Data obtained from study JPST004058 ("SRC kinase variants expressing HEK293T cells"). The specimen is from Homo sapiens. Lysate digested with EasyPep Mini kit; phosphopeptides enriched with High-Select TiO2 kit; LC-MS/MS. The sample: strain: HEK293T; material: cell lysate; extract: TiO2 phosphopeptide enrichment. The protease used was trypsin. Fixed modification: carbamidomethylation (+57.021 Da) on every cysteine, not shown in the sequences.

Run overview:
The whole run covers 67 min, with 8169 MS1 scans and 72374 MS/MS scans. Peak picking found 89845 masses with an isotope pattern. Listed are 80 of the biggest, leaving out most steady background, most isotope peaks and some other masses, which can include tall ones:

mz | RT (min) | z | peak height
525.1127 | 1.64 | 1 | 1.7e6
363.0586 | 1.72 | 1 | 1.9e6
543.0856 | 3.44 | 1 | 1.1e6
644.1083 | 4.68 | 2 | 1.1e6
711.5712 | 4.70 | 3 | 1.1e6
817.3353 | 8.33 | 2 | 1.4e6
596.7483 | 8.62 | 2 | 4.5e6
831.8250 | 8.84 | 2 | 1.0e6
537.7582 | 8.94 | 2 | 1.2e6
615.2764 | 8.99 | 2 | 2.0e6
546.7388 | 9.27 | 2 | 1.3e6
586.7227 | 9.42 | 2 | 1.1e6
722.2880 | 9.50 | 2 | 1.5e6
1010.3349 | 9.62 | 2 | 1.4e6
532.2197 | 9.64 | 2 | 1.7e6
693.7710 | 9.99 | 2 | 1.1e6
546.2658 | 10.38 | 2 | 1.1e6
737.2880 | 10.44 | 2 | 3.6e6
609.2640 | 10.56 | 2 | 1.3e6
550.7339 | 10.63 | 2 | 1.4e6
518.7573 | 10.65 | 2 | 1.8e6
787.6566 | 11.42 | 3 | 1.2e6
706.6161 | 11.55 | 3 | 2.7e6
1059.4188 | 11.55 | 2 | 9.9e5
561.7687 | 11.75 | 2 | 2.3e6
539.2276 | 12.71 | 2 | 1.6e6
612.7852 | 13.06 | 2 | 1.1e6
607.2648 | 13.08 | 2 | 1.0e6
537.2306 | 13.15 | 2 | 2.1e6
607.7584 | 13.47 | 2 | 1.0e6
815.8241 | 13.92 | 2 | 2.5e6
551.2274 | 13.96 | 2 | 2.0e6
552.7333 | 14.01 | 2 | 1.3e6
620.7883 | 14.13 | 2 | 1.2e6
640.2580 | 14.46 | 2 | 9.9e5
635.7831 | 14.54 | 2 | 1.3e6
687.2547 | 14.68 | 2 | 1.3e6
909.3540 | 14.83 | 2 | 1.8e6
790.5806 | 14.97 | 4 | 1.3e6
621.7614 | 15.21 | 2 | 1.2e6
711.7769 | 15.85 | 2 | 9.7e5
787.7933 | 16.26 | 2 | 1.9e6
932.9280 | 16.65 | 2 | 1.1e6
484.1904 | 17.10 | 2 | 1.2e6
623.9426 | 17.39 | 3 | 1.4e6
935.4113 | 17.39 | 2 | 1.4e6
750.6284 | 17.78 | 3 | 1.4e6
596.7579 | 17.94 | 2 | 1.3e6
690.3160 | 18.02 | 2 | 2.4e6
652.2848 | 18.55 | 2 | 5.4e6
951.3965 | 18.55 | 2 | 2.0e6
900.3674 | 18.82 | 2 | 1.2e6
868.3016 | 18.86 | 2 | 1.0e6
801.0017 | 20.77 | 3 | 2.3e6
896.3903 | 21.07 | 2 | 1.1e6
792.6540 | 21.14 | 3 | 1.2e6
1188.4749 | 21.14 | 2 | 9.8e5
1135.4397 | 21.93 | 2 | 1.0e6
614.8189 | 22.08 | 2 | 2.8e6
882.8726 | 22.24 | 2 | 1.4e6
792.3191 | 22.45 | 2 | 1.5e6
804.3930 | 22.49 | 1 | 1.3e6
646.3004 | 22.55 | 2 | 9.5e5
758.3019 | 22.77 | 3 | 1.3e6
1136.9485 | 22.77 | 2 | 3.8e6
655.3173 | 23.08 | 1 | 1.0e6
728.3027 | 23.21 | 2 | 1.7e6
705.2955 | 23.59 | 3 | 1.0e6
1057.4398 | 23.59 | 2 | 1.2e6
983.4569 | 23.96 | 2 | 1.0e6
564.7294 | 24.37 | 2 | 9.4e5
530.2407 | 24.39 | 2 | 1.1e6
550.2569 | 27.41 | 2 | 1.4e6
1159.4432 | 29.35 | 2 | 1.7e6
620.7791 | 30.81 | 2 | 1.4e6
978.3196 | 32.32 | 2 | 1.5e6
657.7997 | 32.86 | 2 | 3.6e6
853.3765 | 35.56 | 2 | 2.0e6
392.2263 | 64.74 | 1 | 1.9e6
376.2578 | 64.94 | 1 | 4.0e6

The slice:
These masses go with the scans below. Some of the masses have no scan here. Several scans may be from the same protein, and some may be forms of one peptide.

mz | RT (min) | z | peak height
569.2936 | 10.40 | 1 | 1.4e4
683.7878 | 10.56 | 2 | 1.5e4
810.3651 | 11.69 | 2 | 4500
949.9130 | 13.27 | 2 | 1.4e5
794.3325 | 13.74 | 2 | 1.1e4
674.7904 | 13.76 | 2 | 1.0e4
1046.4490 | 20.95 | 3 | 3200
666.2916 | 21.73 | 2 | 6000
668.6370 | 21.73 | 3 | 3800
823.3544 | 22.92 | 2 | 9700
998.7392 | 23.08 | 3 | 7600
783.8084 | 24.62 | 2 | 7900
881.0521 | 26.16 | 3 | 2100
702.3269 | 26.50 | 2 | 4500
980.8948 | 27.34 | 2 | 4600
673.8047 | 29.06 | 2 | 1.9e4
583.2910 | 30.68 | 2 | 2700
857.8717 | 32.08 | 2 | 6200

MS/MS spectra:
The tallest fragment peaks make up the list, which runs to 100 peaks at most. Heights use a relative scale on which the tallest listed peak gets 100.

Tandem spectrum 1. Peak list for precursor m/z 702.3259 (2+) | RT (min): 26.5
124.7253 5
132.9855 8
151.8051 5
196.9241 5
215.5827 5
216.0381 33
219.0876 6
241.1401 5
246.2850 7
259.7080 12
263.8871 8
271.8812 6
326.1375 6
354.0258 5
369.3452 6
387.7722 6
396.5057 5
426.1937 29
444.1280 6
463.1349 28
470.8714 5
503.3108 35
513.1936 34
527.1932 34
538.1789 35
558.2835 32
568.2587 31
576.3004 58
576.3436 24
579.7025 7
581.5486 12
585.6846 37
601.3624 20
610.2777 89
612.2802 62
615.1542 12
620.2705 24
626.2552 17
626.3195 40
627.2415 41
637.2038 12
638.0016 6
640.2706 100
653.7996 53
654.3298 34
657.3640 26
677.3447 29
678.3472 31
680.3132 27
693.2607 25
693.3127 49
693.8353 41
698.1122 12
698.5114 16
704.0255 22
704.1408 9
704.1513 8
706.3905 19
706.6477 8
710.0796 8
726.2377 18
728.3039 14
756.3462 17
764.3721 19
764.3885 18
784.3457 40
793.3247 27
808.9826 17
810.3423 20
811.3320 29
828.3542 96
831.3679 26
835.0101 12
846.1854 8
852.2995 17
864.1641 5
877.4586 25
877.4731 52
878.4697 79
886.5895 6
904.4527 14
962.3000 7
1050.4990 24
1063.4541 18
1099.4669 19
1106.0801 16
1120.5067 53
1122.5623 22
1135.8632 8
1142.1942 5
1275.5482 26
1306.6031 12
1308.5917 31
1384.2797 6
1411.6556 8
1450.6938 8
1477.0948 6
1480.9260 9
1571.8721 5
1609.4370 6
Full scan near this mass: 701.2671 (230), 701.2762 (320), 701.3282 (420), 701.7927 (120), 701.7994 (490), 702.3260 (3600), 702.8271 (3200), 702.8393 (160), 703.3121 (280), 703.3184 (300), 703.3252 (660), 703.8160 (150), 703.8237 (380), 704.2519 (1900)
Peptide call: PSVY(+79.97)LSTPSSASK
Chance of being right: 0.99
Competing matches: n/a
Annotation: 527.1932 (b4); 558.2835 (y6-H2O); 576.3004 (y6); 610.2777 (y11++); 612.2802 (a5); 640.2706 (b5); 653.7996 (y12++); 677.3447 (y7); 693.3127 (p-H2O++); 764.3721 (y8); 810.3423 (b7-H2O); 828.3542 (b7); 877.4586 (y9); 1099.4669 (b10); 1120.5067 (y10); 1306.6031 (y12)

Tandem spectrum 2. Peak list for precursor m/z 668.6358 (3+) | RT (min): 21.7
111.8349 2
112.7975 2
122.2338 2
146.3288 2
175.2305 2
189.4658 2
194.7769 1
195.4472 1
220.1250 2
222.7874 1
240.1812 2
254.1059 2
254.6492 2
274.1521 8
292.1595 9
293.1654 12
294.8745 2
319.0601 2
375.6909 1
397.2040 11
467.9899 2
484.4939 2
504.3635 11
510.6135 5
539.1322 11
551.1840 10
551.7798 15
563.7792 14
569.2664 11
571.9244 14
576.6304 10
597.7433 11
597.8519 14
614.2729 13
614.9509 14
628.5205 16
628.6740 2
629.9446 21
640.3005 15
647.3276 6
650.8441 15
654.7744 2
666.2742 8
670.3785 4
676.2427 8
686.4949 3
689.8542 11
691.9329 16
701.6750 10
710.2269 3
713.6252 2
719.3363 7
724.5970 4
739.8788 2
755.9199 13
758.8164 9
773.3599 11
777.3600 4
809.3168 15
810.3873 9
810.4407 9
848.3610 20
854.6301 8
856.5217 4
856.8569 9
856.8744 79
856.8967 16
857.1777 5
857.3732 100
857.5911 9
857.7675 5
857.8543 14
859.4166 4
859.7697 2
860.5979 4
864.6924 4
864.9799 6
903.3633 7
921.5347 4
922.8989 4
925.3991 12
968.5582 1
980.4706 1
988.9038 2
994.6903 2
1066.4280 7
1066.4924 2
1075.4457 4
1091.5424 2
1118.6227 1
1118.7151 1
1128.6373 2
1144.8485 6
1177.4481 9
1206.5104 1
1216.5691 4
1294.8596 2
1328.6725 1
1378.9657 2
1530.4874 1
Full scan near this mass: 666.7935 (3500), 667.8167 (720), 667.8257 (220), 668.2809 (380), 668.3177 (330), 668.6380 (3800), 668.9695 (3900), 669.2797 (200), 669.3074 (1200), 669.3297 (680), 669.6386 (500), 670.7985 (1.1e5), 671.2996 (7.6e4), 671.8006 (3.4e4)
Peptide call: YKPVANHQYNIEY(+79.97)ER
Chance of being right: 0.99
Competing matches: n/a
Annotation: 274.1521 (b2-H2O); 397.2040 (b7-NH3++); 597.7433 (y8++); 647.3276 (internal-PVANHQ); 666.2742 (y9++); 676.2427 (y4); 758.8164 (y11++); 810.4407 (b7); 848.3610 (y13-NH3++); 856.8744 (y13++); 857.3732 (y13++ isotope); 903.3633 (y6); 1066.4280 (y7); 1177.4481 (y8-NH3); 1328.6725 (b11)

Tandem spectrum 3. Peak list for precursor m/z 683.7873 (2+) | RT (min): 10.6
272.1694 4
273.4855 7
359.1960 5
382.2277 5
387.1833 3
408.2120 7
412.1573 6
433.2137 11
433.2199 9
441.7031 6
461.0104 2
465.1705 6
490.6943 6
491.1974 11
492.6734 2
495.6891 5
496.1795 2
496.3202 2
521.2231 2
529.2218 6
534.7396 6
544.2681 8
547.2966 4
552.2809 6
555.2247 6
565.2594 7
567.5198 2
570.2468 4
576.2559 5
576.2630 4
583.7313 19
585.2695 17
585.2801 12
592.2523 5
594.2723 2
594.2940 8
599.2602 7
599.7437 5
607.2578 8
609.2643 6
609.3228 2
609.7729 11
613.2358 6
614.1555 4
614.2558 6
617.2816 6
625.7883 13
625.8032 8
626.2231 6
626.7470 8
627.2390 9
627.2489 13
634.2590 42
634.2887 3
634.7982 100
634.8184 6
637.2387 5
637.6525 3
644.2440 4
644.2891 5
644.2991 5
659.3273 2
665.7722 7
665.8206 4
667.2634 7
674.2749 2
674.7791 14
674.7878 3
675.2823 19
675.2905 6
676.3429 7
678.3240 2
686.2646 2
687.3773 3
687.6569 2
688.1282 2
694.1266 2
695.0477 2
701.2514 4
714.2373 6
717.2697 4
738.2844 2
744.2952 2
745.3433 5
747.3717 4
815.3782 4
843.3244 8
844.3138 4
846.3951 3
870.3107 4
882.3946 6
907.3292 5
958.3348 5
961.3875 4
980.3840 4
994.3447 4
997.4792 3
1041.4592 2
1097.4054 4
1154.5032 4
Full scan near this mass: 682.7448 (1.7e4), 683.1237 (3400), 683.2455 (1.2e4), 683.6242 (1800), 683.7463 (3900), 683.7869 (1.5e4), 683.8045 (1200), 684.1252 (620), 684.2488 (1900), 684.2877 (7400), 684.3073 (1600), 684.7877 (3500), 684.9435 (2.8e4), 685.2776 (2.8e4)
Peptide call: LSGEHSESST(+79.97)PR
Chance of being right: 0.35
Competing matches: LSGEHSESS(+79.97)TPR, probability 0.30; LSGEHSES(+79.97)STPR, probability 0.25; LSGEHS(+79.97)ESSTPR, probability 0.05
Annotation under the best match: 272.1694 (y2); 387.1833 (b4); 441.7031 (y8-H3PO4++); 490.6943 (y8++); 534.7396 (y10-H3PO4++); 555.2247 (y9++); 583.7313 (y10++); 627.2390 (y11++); 627.2489 (y5); 634.7982 (p-H3PO4++); 674.7791 (p-H2O++); 675.2823 (p-NH3++); 738.2844 (y6-H2O); 745.3433 (y7-H3PO4); 843.3244 (y7); 882.3946 (y8-H3PO4); 980.3840 (y8)

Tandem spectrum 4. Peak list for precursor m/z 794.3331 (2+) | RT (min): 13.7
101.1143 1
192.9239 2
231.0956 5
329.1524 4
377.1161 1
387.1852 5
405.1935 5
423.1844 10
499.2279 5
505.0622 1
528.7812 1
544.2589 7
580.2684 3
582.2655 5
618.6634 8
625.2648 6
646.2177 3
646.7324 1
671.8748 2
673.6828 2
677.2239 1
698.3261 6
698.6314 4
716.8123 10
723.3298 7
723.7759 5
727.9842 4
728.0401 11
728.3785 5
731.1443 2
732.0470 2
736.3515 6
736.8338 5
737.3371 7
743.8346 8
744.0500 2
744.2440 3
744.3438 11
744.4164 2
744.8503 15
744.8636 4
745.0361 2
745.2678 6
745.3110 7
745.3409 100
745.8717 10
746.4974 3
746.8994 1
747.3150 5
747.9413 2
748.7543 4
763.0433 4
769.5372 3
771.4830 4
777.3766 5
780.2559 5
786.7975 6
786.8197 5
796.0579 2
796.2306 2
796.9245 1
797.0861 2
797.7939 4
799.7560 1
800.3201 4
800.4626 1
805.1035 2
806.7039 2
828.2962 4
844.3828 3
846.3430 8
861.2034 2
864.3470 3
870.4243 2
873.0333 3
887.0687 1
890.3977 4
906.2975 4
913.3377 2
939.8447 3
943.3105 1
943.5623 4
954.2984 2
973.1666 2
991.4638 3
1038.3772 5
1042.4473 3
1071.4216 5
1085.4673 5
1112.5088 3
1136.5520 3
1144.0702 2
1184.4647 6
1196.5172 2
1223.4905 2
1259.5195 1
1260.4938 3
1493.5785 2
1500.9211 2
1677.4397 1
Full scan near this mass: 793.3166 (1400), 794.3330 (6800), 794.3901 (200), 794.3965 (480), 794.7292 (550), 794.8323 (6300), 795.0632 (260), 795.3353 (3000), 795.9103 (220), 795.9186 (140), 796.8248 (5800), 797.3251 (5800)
Peptide call: RGDTS(+79.97)TEDIQEEK
Chance of being right: 0.50
Competing matches: RGDT(+79.97)STEDIQEEK, probability 0.25; RGDTST(+79.97)EDIQEEK, probability 0.10
Annotation under the best match: 329.1524 (b3); 387.1852 (y3-H2O); 405.1935 (y3); 499.2279 (b5-H3PO4); 744.3438 (y6-NH3); 745.3409 (p-H3PO4++); 890.3977 (y7); 991.4638 (y8); 1038.3772 (b9-NH3); 1085.4673 (b10-H3PO4)

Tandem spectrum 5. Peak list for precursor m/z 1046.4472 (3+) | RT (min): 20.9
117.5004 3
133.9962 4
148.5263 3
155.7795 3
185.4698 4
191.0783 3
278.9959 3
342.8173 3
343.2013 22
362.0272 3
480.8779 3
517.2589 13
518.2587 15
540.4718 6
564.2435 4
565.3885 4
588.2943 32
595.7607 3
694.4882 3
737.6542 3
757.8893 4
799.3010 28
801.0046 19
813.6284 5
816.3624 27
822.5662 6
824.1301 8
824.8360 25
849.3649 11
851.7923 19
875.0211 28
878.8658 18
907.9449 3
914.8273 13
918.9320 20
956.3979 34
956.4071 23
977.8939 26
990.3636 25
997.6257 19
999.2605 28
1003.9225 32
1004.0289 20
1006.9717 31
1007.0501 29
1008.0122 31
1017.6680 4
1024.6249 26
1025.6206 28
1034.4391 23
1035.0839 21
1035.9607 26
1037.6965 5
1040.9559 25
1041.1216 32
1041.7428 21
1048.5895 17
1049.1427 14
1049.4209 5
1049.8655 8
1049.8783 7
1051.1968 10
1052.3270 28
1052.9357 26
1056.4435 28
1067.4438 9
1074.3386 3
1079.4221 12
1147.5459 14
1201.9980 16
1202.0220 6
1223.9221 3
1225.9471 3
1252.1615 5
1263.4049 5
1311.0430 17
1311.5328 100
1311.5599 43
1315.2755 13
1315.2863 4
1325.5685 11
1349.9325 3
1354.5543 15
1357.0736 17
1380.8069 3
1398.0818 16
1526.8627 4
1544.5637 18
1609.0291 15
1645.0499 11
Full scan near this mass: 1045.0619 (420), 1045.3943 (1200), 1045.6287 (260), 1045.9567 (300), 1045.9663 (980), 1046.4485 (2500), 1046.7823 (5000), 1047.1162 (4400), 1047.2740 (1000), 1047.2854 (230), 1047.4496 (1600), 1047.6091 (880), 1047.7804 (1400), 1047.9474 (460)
Peptide call: SLAASSPPPCSQPSQCPEEKPQESS(+79.97)PM(+15.99)K
Chance of being right: 0.40
Competing matches: SLAASSPPPCSQPSQCPEEKPQES(+79.97)SPM(+15.99)K, probability 0.15
Annotation under the best match: 343.2013 (b4); 517.2589 (b6); 564.2435 (y9++); 977.8939 (y16++); 1311.0430 (y22++); 1354.5543 (y23++); 1398.0818 (y24++)

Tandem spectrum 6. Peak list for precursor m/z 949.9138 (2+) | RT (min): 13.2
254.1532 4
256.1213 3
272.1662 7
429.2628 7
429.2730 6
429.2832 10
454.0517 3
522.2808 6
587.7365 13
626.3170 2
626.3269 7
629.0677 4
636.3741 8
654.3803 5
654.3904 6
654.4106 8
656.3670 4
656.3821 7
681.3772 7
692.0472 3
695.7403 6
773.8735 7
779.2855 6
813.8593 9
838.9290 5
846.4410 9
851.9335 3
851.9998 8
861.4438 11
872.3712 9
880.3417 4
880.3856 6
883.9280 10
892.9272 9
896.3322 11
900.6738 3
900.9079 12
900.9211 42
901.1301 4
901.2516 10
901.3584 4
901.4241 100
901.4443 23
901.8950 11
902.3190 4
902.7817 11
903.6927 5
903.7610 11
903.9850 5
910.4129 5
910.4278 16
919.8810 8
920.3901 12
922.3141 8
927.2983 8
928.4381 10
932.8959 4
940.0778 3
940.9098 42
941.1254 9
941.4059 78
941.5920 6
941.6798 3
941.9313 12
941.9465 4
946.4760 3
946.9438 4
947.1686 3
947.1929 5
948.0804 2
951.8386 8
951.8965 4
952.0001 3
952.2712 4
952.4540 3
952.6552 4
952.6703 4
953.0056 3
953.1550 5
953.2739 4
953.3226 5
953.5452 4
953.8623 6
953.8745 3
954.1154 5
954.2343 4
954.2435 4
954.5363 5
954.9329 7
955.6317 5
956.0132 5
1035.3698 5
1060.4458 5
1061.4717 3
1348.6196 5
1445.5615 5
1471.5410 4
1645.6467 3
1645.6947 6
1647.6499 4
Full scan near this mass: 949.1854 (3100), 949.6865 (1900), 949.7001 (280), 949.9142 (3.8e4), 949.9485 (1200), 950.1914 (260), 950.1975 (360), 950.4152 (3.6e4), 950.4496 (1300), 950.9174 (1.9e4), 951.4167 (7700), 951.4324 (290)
Peptide call: RPAEATSS(+79.97)PTS(+79.97)PERPR
Chance of being right: 0.35
Competing matches: RPAEATS(+79.97)SPTS(+79.97)PERPR, probability 0.25; RPAEATSS(+79.97)PT(+79.97)SPERPR, probability 0.10; RPAEATS(+79.97)SPT(+79.97)SPERPR, probability 0.10
Annotation under the best match: 272.1662 (y2); 626.3269 (b6); 654.3803 (y5); 779.2855 (y13-NH3++); 813.8593 (b15-H3PO4++); 880.3417 (b8); 900.9211 (p-H3PO4++); 940.9098 (p-H2O++); 941.4059 (p-NH3++); 1060.4458 (b10-H2O); 1445.5615 (y12); 1471.5410 (b13); 1645.6467 (y14)

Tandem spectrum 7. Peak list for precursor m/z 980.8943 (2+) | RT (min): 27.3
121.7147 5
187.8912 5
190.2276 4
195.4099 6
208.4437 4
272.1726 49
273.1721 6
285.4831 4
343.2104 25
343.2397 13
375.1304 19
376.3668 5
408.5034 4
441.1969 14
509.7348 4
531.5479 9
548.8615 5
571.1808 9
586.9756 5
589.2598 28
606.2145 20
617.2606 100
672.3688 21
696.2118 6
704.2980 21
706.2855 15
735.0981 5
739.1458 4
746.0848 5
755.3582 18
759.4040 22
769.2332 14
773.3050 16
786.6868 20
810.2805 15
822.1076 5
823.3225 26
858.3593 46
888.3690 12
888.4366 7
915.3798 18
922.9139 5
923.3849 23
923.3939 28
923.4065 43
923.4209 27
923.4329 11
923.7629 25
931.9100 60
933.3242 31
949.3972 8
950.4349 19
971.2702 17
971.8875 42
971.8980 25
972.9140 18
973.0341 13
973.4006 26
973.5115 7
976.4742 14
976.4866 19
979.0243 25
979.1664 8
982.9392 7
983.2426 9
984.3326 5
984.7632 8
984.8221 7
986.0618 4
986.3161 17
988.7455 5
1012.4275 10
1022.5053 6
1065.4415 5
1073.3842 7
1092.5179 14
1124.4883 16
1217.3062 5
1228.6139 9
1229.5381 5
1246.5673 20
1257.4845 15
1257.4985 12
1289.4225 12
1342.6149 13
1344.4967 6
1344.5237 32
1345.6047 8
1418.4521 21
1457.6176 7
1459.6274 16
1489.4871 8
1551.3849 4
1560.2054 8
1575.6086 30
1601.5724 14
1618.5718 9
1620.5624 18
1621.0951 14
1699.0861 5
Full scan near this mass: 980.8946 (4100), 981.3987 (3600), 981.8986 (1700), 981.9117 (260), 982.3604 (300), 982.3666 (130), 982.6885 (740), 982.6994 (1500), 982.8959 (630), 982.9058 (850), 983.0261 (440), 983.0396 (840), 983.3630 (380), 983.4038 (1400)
Peptide call: MNEEISS(+79.97)DSESESLAPR
Chance of being right: 0.65
Competing matches: MNEEISSDS(+79.97)ESESLAPR, probability 0.30
Annotation under the best match: 272.1726 (y2); 343.2104 (y3); 375.1304 (b3); 617.2606 (b5); 672.3688 (y6); 704.2980 (b6); 759.4040 (y7); 773.3050 (b7-H3PO4); 858.3593 (y15++); 888.4366 (y8); 915.3798 (y16++); 931.9100 (p-H3PO4++); 971.8875 (p-H2O++); 986.3161 (b8); 1246.5673 (y12-H3PO4); 1257.4985 (y11); 1289.4225 (b11); 1344.5237 (y12); 1418.4521 (b12); 1457.6176 (y13); 1601.5724 (b14-NH3); 1618.5718 (b14)

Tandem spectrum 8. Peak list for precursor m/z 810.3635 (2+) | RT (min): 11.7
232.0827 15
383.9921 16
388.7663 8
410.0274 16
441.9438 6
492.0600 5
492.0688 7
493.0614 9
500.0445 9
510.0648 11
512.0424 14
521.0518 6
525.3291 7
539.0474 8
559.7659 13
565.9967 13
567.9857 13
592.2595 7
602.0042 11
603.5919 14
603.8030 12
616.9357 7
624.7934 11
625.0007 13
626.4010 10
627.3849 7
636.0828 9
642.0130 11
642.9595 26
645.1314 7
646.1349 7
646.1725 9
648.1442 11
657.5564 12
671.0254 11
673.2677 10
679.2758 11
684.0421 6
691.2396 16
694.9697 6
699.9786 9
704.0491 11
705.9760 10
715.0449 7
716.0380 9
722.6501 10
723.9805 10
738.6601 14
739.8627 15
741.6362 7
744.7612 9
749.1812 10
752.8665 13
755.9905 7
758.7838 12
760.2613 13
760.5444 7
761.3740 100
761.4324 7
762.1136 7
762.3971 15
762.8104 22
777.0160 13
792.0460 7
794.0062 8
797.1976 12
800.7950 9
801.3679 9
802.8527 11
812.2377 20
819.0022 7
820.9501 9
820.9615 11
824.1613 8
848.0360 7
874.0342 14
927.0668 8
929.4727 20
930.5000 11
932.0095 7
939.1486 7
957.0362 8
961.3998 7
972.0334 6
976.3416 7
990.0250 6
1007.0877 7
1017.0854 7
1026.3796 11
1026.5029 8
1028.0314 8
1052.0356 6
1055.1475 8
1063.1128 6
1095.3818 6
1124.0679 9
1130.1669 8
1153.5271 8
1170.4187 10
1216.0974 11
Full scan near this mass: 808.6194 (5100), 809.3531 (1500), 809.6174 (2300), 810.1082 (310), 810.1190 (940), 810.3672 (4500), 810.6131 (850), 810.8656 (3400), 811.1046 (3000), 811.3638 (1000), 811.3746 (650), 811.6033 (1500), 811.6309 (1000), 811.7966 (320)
Peptide call: LSGEHS(+79.97)ESSTPRPR
Chance of being right: 0.40
Competing matches: LS(+79.97)GEHSESSTPRPR, probability 0.10
Annotation under the best match: 525.3291 (y4); 673.2677 (y11-NH3++); 691.2396 (b6); 761.3740 (p-H3PO4++); 801.3679 (p-H2O++); 929.4727 (y8); 976.3416 (b9-H2O); 1095.3818 (b10)

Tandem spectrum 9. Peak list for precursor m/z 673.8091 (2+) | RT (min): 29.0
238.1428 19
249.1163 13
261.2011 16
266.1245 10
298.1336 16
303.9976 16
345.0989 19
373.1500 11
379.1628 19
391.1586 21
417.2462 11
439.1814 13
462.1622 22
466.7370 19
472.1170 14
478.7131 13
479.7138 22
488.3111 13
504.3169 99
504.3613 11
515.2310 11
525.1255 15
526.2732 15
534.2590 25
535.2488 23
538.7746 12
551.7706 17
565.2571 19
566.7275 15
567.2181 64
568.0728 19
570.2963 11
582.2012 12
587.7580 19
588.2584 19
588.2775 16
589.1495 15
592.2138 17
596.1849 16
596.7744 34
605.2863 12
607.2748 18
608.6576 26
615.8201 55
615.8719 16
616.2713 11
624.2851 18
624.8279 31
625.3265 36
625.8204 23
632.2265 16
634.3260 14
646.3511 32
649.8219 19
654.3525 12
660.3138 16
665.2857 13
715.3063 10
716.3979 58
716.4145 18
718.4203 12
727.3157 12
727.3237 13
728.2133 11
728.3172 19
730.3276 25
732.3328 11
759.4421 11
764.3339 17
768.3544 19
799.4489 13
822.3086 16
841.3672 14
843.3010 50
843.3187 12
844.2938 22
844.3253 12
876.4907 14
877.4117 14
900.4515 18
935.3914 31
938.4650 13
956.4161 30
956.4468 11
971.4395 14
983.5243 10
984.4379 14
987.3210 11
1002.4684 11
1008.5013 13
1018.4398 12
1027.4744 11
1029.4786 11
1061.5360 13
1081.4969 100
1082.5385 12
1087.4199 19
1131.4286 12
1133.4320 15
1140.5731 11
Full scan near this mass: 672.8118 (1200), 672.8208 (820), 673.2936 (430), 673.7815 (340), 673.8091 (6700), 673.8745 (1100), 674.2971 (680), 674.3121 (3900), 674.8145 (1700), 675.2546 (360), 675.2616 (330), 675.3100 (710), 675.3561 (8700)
Peptide call: HQPS(+79.97)TPDPFLK
Chance of being right: 0.55
Competing matches: HQPST(+79.97)PDPFLK, probability 0.40
Annotation under the best match: 266.1245 (b2); 462.1622 (b8-NH3++); 504.3169 (y4); 551.7706 (b10-H3PO4++); 596.7744 (y10-NH3++); 605.2863 (y10++); 624.8279 (p-H3PO4++); 625.3265 (p-H3PO4++ isotope); 716.3979 (y6); 843.3010 (b7); 983.5243 (y9-H3PO4); 984.4379 (y8); 1081.4969 (y9); 1087.4199 (b9)

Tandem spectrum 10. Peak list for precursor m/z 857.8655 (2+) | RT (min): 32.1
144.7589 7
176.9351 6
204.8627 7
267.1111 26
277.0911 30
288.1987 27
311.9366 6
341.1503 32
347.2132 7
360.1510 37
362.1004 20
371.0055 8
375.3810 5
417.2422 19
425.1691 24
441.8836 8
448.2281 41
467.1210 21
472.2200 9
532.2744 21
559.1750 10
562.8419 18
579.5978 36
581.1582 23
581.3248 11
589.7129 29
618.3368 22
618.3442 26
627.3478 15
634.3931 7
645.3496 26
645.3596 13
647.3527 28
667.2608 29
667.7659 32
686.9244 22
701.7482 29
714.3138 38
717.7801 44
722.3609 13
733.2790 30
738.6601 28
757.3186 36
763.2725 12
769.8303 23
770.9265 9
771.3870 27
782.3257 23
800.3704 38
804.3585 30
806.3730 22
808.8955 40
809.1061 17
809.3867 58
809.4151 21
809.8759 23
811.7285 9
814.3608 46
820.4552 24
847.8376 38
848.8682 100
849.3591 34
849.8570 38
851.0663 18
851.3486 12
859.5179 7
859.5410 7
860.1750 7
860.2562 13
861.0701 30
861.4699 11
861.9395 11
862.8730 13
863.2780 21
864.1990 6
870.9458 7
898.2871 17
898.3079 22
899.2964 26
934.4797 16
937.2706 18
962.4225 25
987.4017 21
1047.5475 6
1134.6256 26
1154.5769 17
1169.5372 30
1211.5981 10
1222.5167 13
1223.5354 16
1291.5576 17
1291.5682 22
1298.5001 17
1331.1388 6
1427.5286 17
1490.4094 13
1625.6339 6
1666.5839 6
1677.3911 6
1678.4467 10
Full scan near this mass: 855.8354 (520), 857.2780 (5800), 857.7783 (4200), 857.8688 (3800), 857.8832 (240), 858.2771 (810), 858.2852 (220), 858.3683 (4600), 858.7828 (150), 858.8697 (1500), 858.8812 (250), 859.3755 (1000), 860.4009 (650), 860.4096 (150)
Peptide call: SAEHY(+79.97)TETALDEIR
Chance of being right: 0.98
Competing matches: n/a
Annotation: 288.1987 (y2); 417.2422 (y3); 532.2744 (y4); 627.3478 (y5-H2O); 645.3596 (y5); 714.3138 (y11++); 769.8303 (y12-H2O++); 808.8955 (p-H3PO4++); 814.3608 (y13++); 848.8682 (p-H2O++); 849.3591 (p-NH3++); 849.8570 (p-NH3++ isotope); 898.3079 (b7); 1047.5475 (y9); 1298.5001 (b11); 1427.5286 (b12)

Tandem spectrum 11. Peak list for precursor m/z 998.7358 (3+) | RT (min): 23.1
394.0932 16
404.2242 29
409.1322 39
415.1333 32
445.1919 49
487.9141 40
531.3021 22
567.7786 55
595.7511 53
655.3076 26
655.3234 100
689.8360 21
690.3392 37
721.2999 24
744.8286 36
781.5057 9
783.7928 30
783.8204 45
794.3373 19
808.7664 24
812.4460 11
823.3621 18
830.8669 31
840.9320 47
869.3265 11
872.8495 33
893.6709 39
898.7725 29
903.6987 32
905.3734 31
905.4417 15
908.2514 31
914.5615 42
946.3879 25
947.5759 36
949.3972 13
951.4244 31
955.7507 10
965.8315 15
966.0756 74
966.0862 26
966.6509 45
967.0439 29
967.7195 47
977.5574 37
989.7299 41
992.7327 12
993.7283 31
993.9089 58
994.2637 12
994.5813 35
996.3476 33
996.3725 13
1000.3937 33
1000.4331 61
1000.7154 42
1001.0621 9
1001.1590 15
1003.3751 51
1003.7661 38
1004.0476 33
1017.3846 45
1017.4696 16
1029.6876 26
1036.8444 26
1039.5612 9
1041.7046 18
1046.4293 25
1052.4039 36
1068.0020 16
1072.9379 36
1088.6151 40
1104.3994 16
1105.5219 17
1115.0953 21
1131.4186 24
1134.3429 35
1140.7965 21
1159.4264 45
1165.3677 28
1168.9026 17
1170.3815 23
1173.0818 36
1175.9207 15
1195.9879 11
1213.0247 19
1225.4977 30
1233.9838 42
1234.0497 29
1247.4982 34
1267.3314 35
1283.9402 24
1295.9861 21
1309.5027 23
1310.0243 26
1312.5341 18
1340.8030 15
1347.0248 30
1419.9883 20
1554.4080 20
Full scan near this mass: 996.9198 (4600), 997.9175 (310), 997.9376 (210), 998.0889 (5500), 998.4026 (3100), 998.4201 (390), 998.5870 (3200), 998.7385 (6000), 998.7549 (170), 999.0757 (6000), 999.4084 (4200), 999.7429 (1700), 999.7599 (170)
Peptide call: SAGCGGGGGAGGGGGSSSGGGSPQSY(+79.97)EELQTQR
Chance of being right: 0.40
Competing matches: SAGCGGGGGAGGGGGSSSGGGS(+79.97)PQSYEELQTQR, probability 0.10; SAGCGGGGGAGGGGGSSSGGGSPQS(+79.97)YEELQTQR, probability 0.05
Annotation under the best match: 404.2242 (y3); 415.1333 (b5-H2O); 721.2999 (y11-NH3++); 966.0756 (p-H3PO4+++); 992.7327 (p-H2O+++); 1017.3846 (b15); 1046.4293 (y20++); 1104.3994 (b16); 1195.9879 (y25++); 1310.0243 (y29++)

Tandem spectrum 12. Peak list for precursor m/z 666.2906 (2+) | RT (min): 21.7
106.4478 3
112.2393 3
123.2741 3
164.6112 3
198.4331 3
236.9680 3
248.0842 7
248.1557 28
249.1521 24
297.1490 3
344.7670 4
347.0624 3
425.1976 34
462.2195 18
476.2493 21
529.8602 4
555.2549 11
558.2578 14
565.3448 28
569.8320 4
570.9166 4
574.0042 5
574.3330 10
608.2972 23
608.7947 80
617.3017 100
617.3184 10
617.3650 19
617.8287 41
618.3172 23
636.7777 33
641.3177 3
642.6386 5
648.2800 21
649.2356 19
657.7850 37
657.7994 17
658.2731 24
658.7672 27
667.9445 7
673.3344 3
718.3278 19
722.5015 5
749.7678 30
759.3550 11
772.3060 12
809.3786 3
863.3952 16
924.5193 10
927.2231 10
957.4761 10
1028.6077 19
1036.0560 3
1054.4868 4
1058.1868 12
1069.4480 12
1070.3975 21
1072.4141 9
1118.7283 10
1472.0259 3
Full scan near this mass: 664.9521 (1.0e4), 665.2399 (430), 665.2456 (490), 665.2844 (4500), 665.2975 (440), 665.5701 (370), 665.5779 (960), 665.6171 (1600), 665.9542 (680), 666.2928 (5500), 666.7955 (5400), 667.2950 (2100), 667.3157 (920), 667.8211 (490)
Peptide call: no confident match

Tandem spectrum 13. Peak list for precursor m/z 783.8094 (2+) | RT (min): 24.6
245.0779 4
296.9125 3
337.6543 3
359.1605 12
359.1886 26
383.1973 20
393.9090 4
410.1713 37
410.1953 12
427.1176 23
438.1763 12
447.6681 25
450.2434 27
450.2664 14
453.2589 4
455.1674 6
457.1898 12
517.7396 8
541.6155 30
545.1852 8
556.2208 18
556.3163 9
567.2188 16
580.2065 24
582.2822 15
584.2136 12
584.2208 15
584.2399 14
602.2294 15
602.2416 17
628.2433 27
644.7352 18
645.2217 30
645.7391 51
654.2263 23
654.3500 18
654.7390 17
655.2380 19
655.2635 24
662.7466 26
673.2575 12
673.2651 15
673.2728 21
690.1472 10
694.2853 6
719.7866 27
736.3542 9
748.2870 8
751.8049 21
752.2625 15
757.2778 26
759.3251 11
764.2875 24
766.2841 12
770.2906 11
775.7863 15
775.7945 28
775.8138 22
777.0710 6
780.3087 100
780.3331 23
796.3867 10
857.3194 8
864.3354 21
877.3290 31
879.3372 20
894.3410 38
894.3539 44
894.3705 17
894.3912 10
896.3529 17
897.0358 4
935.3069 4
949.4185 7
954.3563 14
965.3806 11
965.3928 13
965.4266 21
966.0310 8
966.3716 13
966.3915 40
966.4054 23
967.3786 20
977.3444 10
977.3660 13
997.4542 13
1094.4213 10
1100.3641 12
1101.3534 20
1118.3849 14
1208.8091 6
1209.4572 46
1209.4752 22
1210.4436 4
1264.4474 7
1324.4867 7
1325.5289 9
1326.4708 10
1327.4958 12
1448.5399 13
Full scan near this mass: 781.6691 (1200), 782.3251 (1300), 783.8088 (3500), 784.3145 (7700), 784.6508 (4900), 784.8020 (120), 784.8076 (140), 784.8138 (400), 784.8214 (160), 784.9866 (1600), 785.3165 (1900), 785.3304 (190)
Peptide call: EIDDEANSY(+79.97)FQR
Chance of being right: 0.99
Competing matches: n/a
Annotation: 450.2434 (y3); 584.2208 (b5-H2O); 602.2294 (b5); 654.2263 (y10-NH3++); 655.2635 (b6-H2O); 662.7466 (y10++); 673.2651 (b6); 770.2906 (b7-NH3); 780.3087 (y5); 857.3194 (b8-NH3); 877.3290 (y6-NH3); 894.3539 (y6); 965.3928 (y7); 1094.4213 (y8); 1100.3641 (b9-NH3); 1209.4572 (y9); 1264.4474 (b10); 1324.4867 (y10)

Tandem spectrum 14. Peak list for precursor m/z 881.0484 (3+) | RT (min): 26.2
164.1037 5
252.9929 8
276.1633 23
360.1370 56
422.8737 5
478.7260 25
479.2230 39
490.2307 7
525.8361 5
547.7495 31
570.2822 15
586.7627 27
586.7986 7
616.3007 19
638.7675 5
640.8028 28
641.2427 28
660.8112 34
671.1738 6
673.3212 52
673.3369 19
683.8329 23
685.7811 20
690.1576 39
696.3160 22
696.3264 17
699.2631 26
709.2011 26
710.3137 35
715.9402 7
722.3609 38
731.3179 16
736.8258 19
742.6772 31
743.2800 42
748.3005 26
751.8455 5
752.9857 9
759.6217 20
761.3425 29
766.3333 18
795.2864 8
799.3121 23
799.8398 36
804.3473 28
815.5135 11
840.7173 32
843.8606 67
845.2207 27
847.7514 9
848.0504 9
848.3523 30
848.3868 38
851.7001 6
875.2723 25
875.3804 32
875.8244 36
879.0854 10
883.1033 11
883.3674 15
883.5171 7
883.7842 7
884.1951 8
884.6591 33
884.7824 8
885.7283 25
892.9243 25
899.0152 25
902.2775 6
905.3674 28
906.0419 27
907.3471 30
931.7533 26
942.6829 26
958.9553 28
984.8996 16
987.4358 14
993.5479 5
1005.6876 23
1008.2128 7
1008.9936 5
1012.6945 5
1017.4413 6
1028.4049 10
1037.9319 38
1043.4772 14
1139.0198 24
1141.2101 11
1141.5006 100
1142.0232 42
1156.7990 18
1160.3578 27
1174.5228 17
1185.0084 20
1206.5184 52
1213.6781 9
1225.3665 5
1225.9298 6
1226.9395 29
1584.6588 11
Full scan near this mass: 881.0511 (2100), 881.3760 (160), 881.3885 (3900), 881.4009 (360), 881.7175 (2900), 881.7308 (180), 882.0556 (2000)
Peptide call: TEEPLGS(+79.97)PHPSGTVESPGEGPQDTR
Chance of being right: 0.95
Competing matches: n/a
Annotation: 276.1633 (y2); 360.1370 (b3); 478.7260 (y9++); 570.2822 (b5); 586.7627 (y11++); 616.3007 (y5); 673.3212 (y6); 685.7811 (b13++); 696.3160 (b7-H3PO4); 799.8398 (b15++); 804.3473 (y23+++); 848.3868 (p-H3PO4+++); 875.3804 (p-NH3+++); 958.9553 (y19-H3PO4++); 984.8996 (b19++); 987.4358 (y20-H3PO4++); 1028.4049 (b9); 1043.4772 (y10); 1141.5006 (y22++); 1185.0084 (b24-H3PO4++)

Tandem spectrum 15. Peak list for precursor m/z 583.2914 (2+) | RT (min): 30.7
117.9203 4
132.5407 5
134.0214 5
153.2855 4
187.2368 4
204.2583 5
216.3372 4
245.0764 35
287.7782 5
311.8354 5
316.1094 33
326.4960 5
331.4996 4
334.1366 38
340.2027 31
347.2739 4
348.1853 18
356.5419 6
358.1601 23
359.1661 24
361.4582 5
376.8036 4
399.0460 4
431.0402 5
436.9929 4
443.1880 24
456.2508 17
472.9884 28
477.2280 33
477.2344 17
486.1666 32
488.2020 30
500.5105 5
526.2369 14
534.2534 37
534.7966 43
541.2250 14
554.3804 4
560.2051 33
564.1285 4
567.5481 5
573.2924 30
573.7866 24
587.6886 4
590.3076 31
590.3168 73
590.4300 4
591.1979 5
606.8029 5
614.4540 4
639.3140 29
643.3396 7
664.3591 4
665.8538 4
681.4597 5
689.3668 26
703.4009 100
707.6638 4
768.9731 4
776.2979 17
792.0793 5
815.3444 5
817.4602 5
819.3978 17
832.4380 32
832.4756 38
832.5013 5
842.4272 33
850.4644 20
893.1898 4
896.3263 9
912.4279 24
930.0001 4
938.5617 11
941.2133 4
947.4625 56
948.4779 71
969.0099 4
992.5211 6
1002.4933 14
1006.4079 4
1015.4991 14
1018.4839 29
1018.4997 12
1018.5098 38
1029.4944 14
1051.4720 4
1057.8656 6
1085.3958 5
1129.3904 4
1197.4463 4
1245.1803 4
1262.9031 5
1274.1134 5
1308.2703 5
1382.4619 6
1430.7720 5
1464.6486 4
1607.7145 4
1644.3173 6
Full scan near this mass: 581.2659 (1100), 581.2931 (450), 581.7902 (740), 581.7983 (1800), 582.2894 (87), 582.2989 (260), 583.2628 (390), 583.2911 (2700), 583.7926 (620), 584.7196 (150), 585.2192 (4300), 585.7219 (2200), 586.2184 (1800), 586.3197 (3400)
Peptide call: FADEILESNK
Chance of being right: 0.99
Competing matches: n/a
Annotation: 334.1366 (b3); 348.1853 (y3); 358.1601 (internal-DEI); 477.2280 (y4); 573.2924 (y5-NH3); 590.3168 (y5); 703.4009 (y6); 832.4380 (y7); 947.4625 (y8); 1018.5098 (y9)

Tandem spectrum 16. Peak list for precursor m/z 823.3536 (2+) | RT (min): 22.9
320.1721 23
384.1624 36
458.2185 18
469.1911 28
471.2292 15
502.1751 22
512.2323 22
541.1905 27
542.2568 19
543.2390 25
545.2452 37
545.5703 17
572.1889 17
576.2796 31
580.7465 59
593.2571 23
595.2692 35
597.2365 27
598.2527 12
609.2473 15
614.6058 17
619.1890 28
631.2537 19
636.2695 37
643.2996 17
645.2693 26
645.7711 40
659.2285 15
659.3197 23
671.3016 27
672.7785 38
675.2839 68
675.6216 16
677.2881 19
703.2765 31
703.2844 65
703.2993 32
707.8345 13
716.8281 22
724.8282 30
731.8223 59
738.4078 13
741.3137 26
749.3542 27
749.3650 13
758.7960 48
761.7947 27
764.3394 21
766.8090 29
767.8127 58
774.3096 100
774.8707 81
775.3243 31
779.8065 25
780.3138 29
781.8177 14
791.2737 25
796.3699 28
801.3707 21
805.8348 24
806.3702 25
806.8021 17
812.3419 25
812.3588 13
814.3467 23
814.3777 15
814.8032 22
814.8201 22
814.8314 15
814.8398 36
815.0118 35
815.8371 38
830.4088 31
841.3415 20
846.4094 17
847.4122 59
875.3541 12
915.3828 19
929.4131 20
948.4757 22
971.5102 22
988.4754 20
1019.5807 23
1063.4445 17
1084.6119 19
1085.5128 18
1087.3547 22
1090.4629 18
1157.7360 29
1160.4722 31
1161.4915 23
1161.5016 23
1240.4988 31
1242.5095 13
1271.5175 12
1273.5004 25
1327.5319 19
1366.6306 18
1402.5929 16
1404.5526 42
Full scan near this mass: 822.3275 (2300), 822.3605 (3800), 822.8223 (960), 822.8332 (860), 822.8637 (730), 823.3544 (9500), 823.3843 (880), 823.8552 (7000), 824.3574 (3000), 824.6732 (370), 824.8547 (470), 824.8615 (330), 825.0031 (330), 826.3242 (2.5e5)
Peptide call: LQDEANYHLY(+79.97)GSR
Chance of being right: 0.99
Competing matches: n/a
Annotation: 469.1911 (b4-NH3); 580.7465 (y9++); 643.2996 (a6); 645.2693 (y10++); 645.7711 (y10++ isotope); 671.3016 (b6); 675.2839 (y5); 766.8090 (y12++); 812.3419 (y6); 814.3467 (p-H2O++); 814.8398 (p-NH3++); 1271.5175 (y10-H2O); 1327.5319 (b10); 1404.5526 (y11)

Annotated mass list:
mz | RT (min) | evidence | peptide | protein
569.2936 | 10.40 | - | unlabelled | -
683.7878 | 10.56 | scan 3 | LSGEHSESST(+79.97)PR (site uncertain) | POGZ
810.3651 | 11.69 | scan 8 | LSGEHS(+79.97)ESSTPRPR (only a guess) | POGZ, if the peptide is right
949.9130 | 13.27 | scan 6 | RPAEATSS(+79.97)PTS(+79.97)PERPR (only a guess) | MMTAG2, if the peptide is right
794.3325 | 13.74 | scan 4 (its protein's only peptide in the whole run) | RGDTS(+79.97)TEDIQEEK (site uncertain) | DENND4A (rests on one peptide)
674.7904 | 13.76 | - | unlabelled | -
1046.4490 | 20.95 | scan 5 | SLAASSPPPCSQPSQCPEEKPQESS(+79.97)PM(+15.99)K (only a guess) | TSEN54, if the peptide is right
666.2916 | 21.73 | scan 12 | unlabelled | -
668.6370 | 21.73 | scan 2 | YKPVANHQYNIEY(+79.97)ER | GTF2F2
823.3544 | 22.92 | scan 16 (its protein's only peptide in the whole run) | LQDEANYHLY(+79.97)GSR | RIPK1 (rests on one peptide)
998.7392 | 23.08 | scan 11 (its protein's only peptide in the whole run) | SAGCGGGGGAGGGGGSSSGGGSPQSY(+79.97)EELQTQR (only a guess) | TWIST1, if the peptide is right (rests on one peptide)
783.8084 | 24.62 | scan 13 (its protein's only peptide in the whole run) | EIDDEANSY(+79.97)FQR | CNOT1 (rests on one peptide)
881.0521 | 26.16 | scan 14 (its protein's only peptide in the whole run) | TEEPLGS(+79.97)PHPSGTVESPGEGPQDTR | ZNF446 (rests on one peptide)
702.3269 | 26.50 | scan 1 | PSVY(+79.97)LSTPSSASK | CD2AP
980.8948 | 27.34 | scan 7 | MNEEISS(+79.97)DSESESLAPR (site uncertain) | RRP9
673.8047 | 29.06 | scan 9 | HQPS(+79.97)TPDPFLK (site uncertain) | KMT2D
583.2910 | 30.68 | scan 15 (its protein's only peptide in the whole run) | FADEILESNK | LTN1 (rests on one peptide)
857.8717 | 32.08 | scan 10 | SAEHY(+79.97)TETALDEIR | SRPK1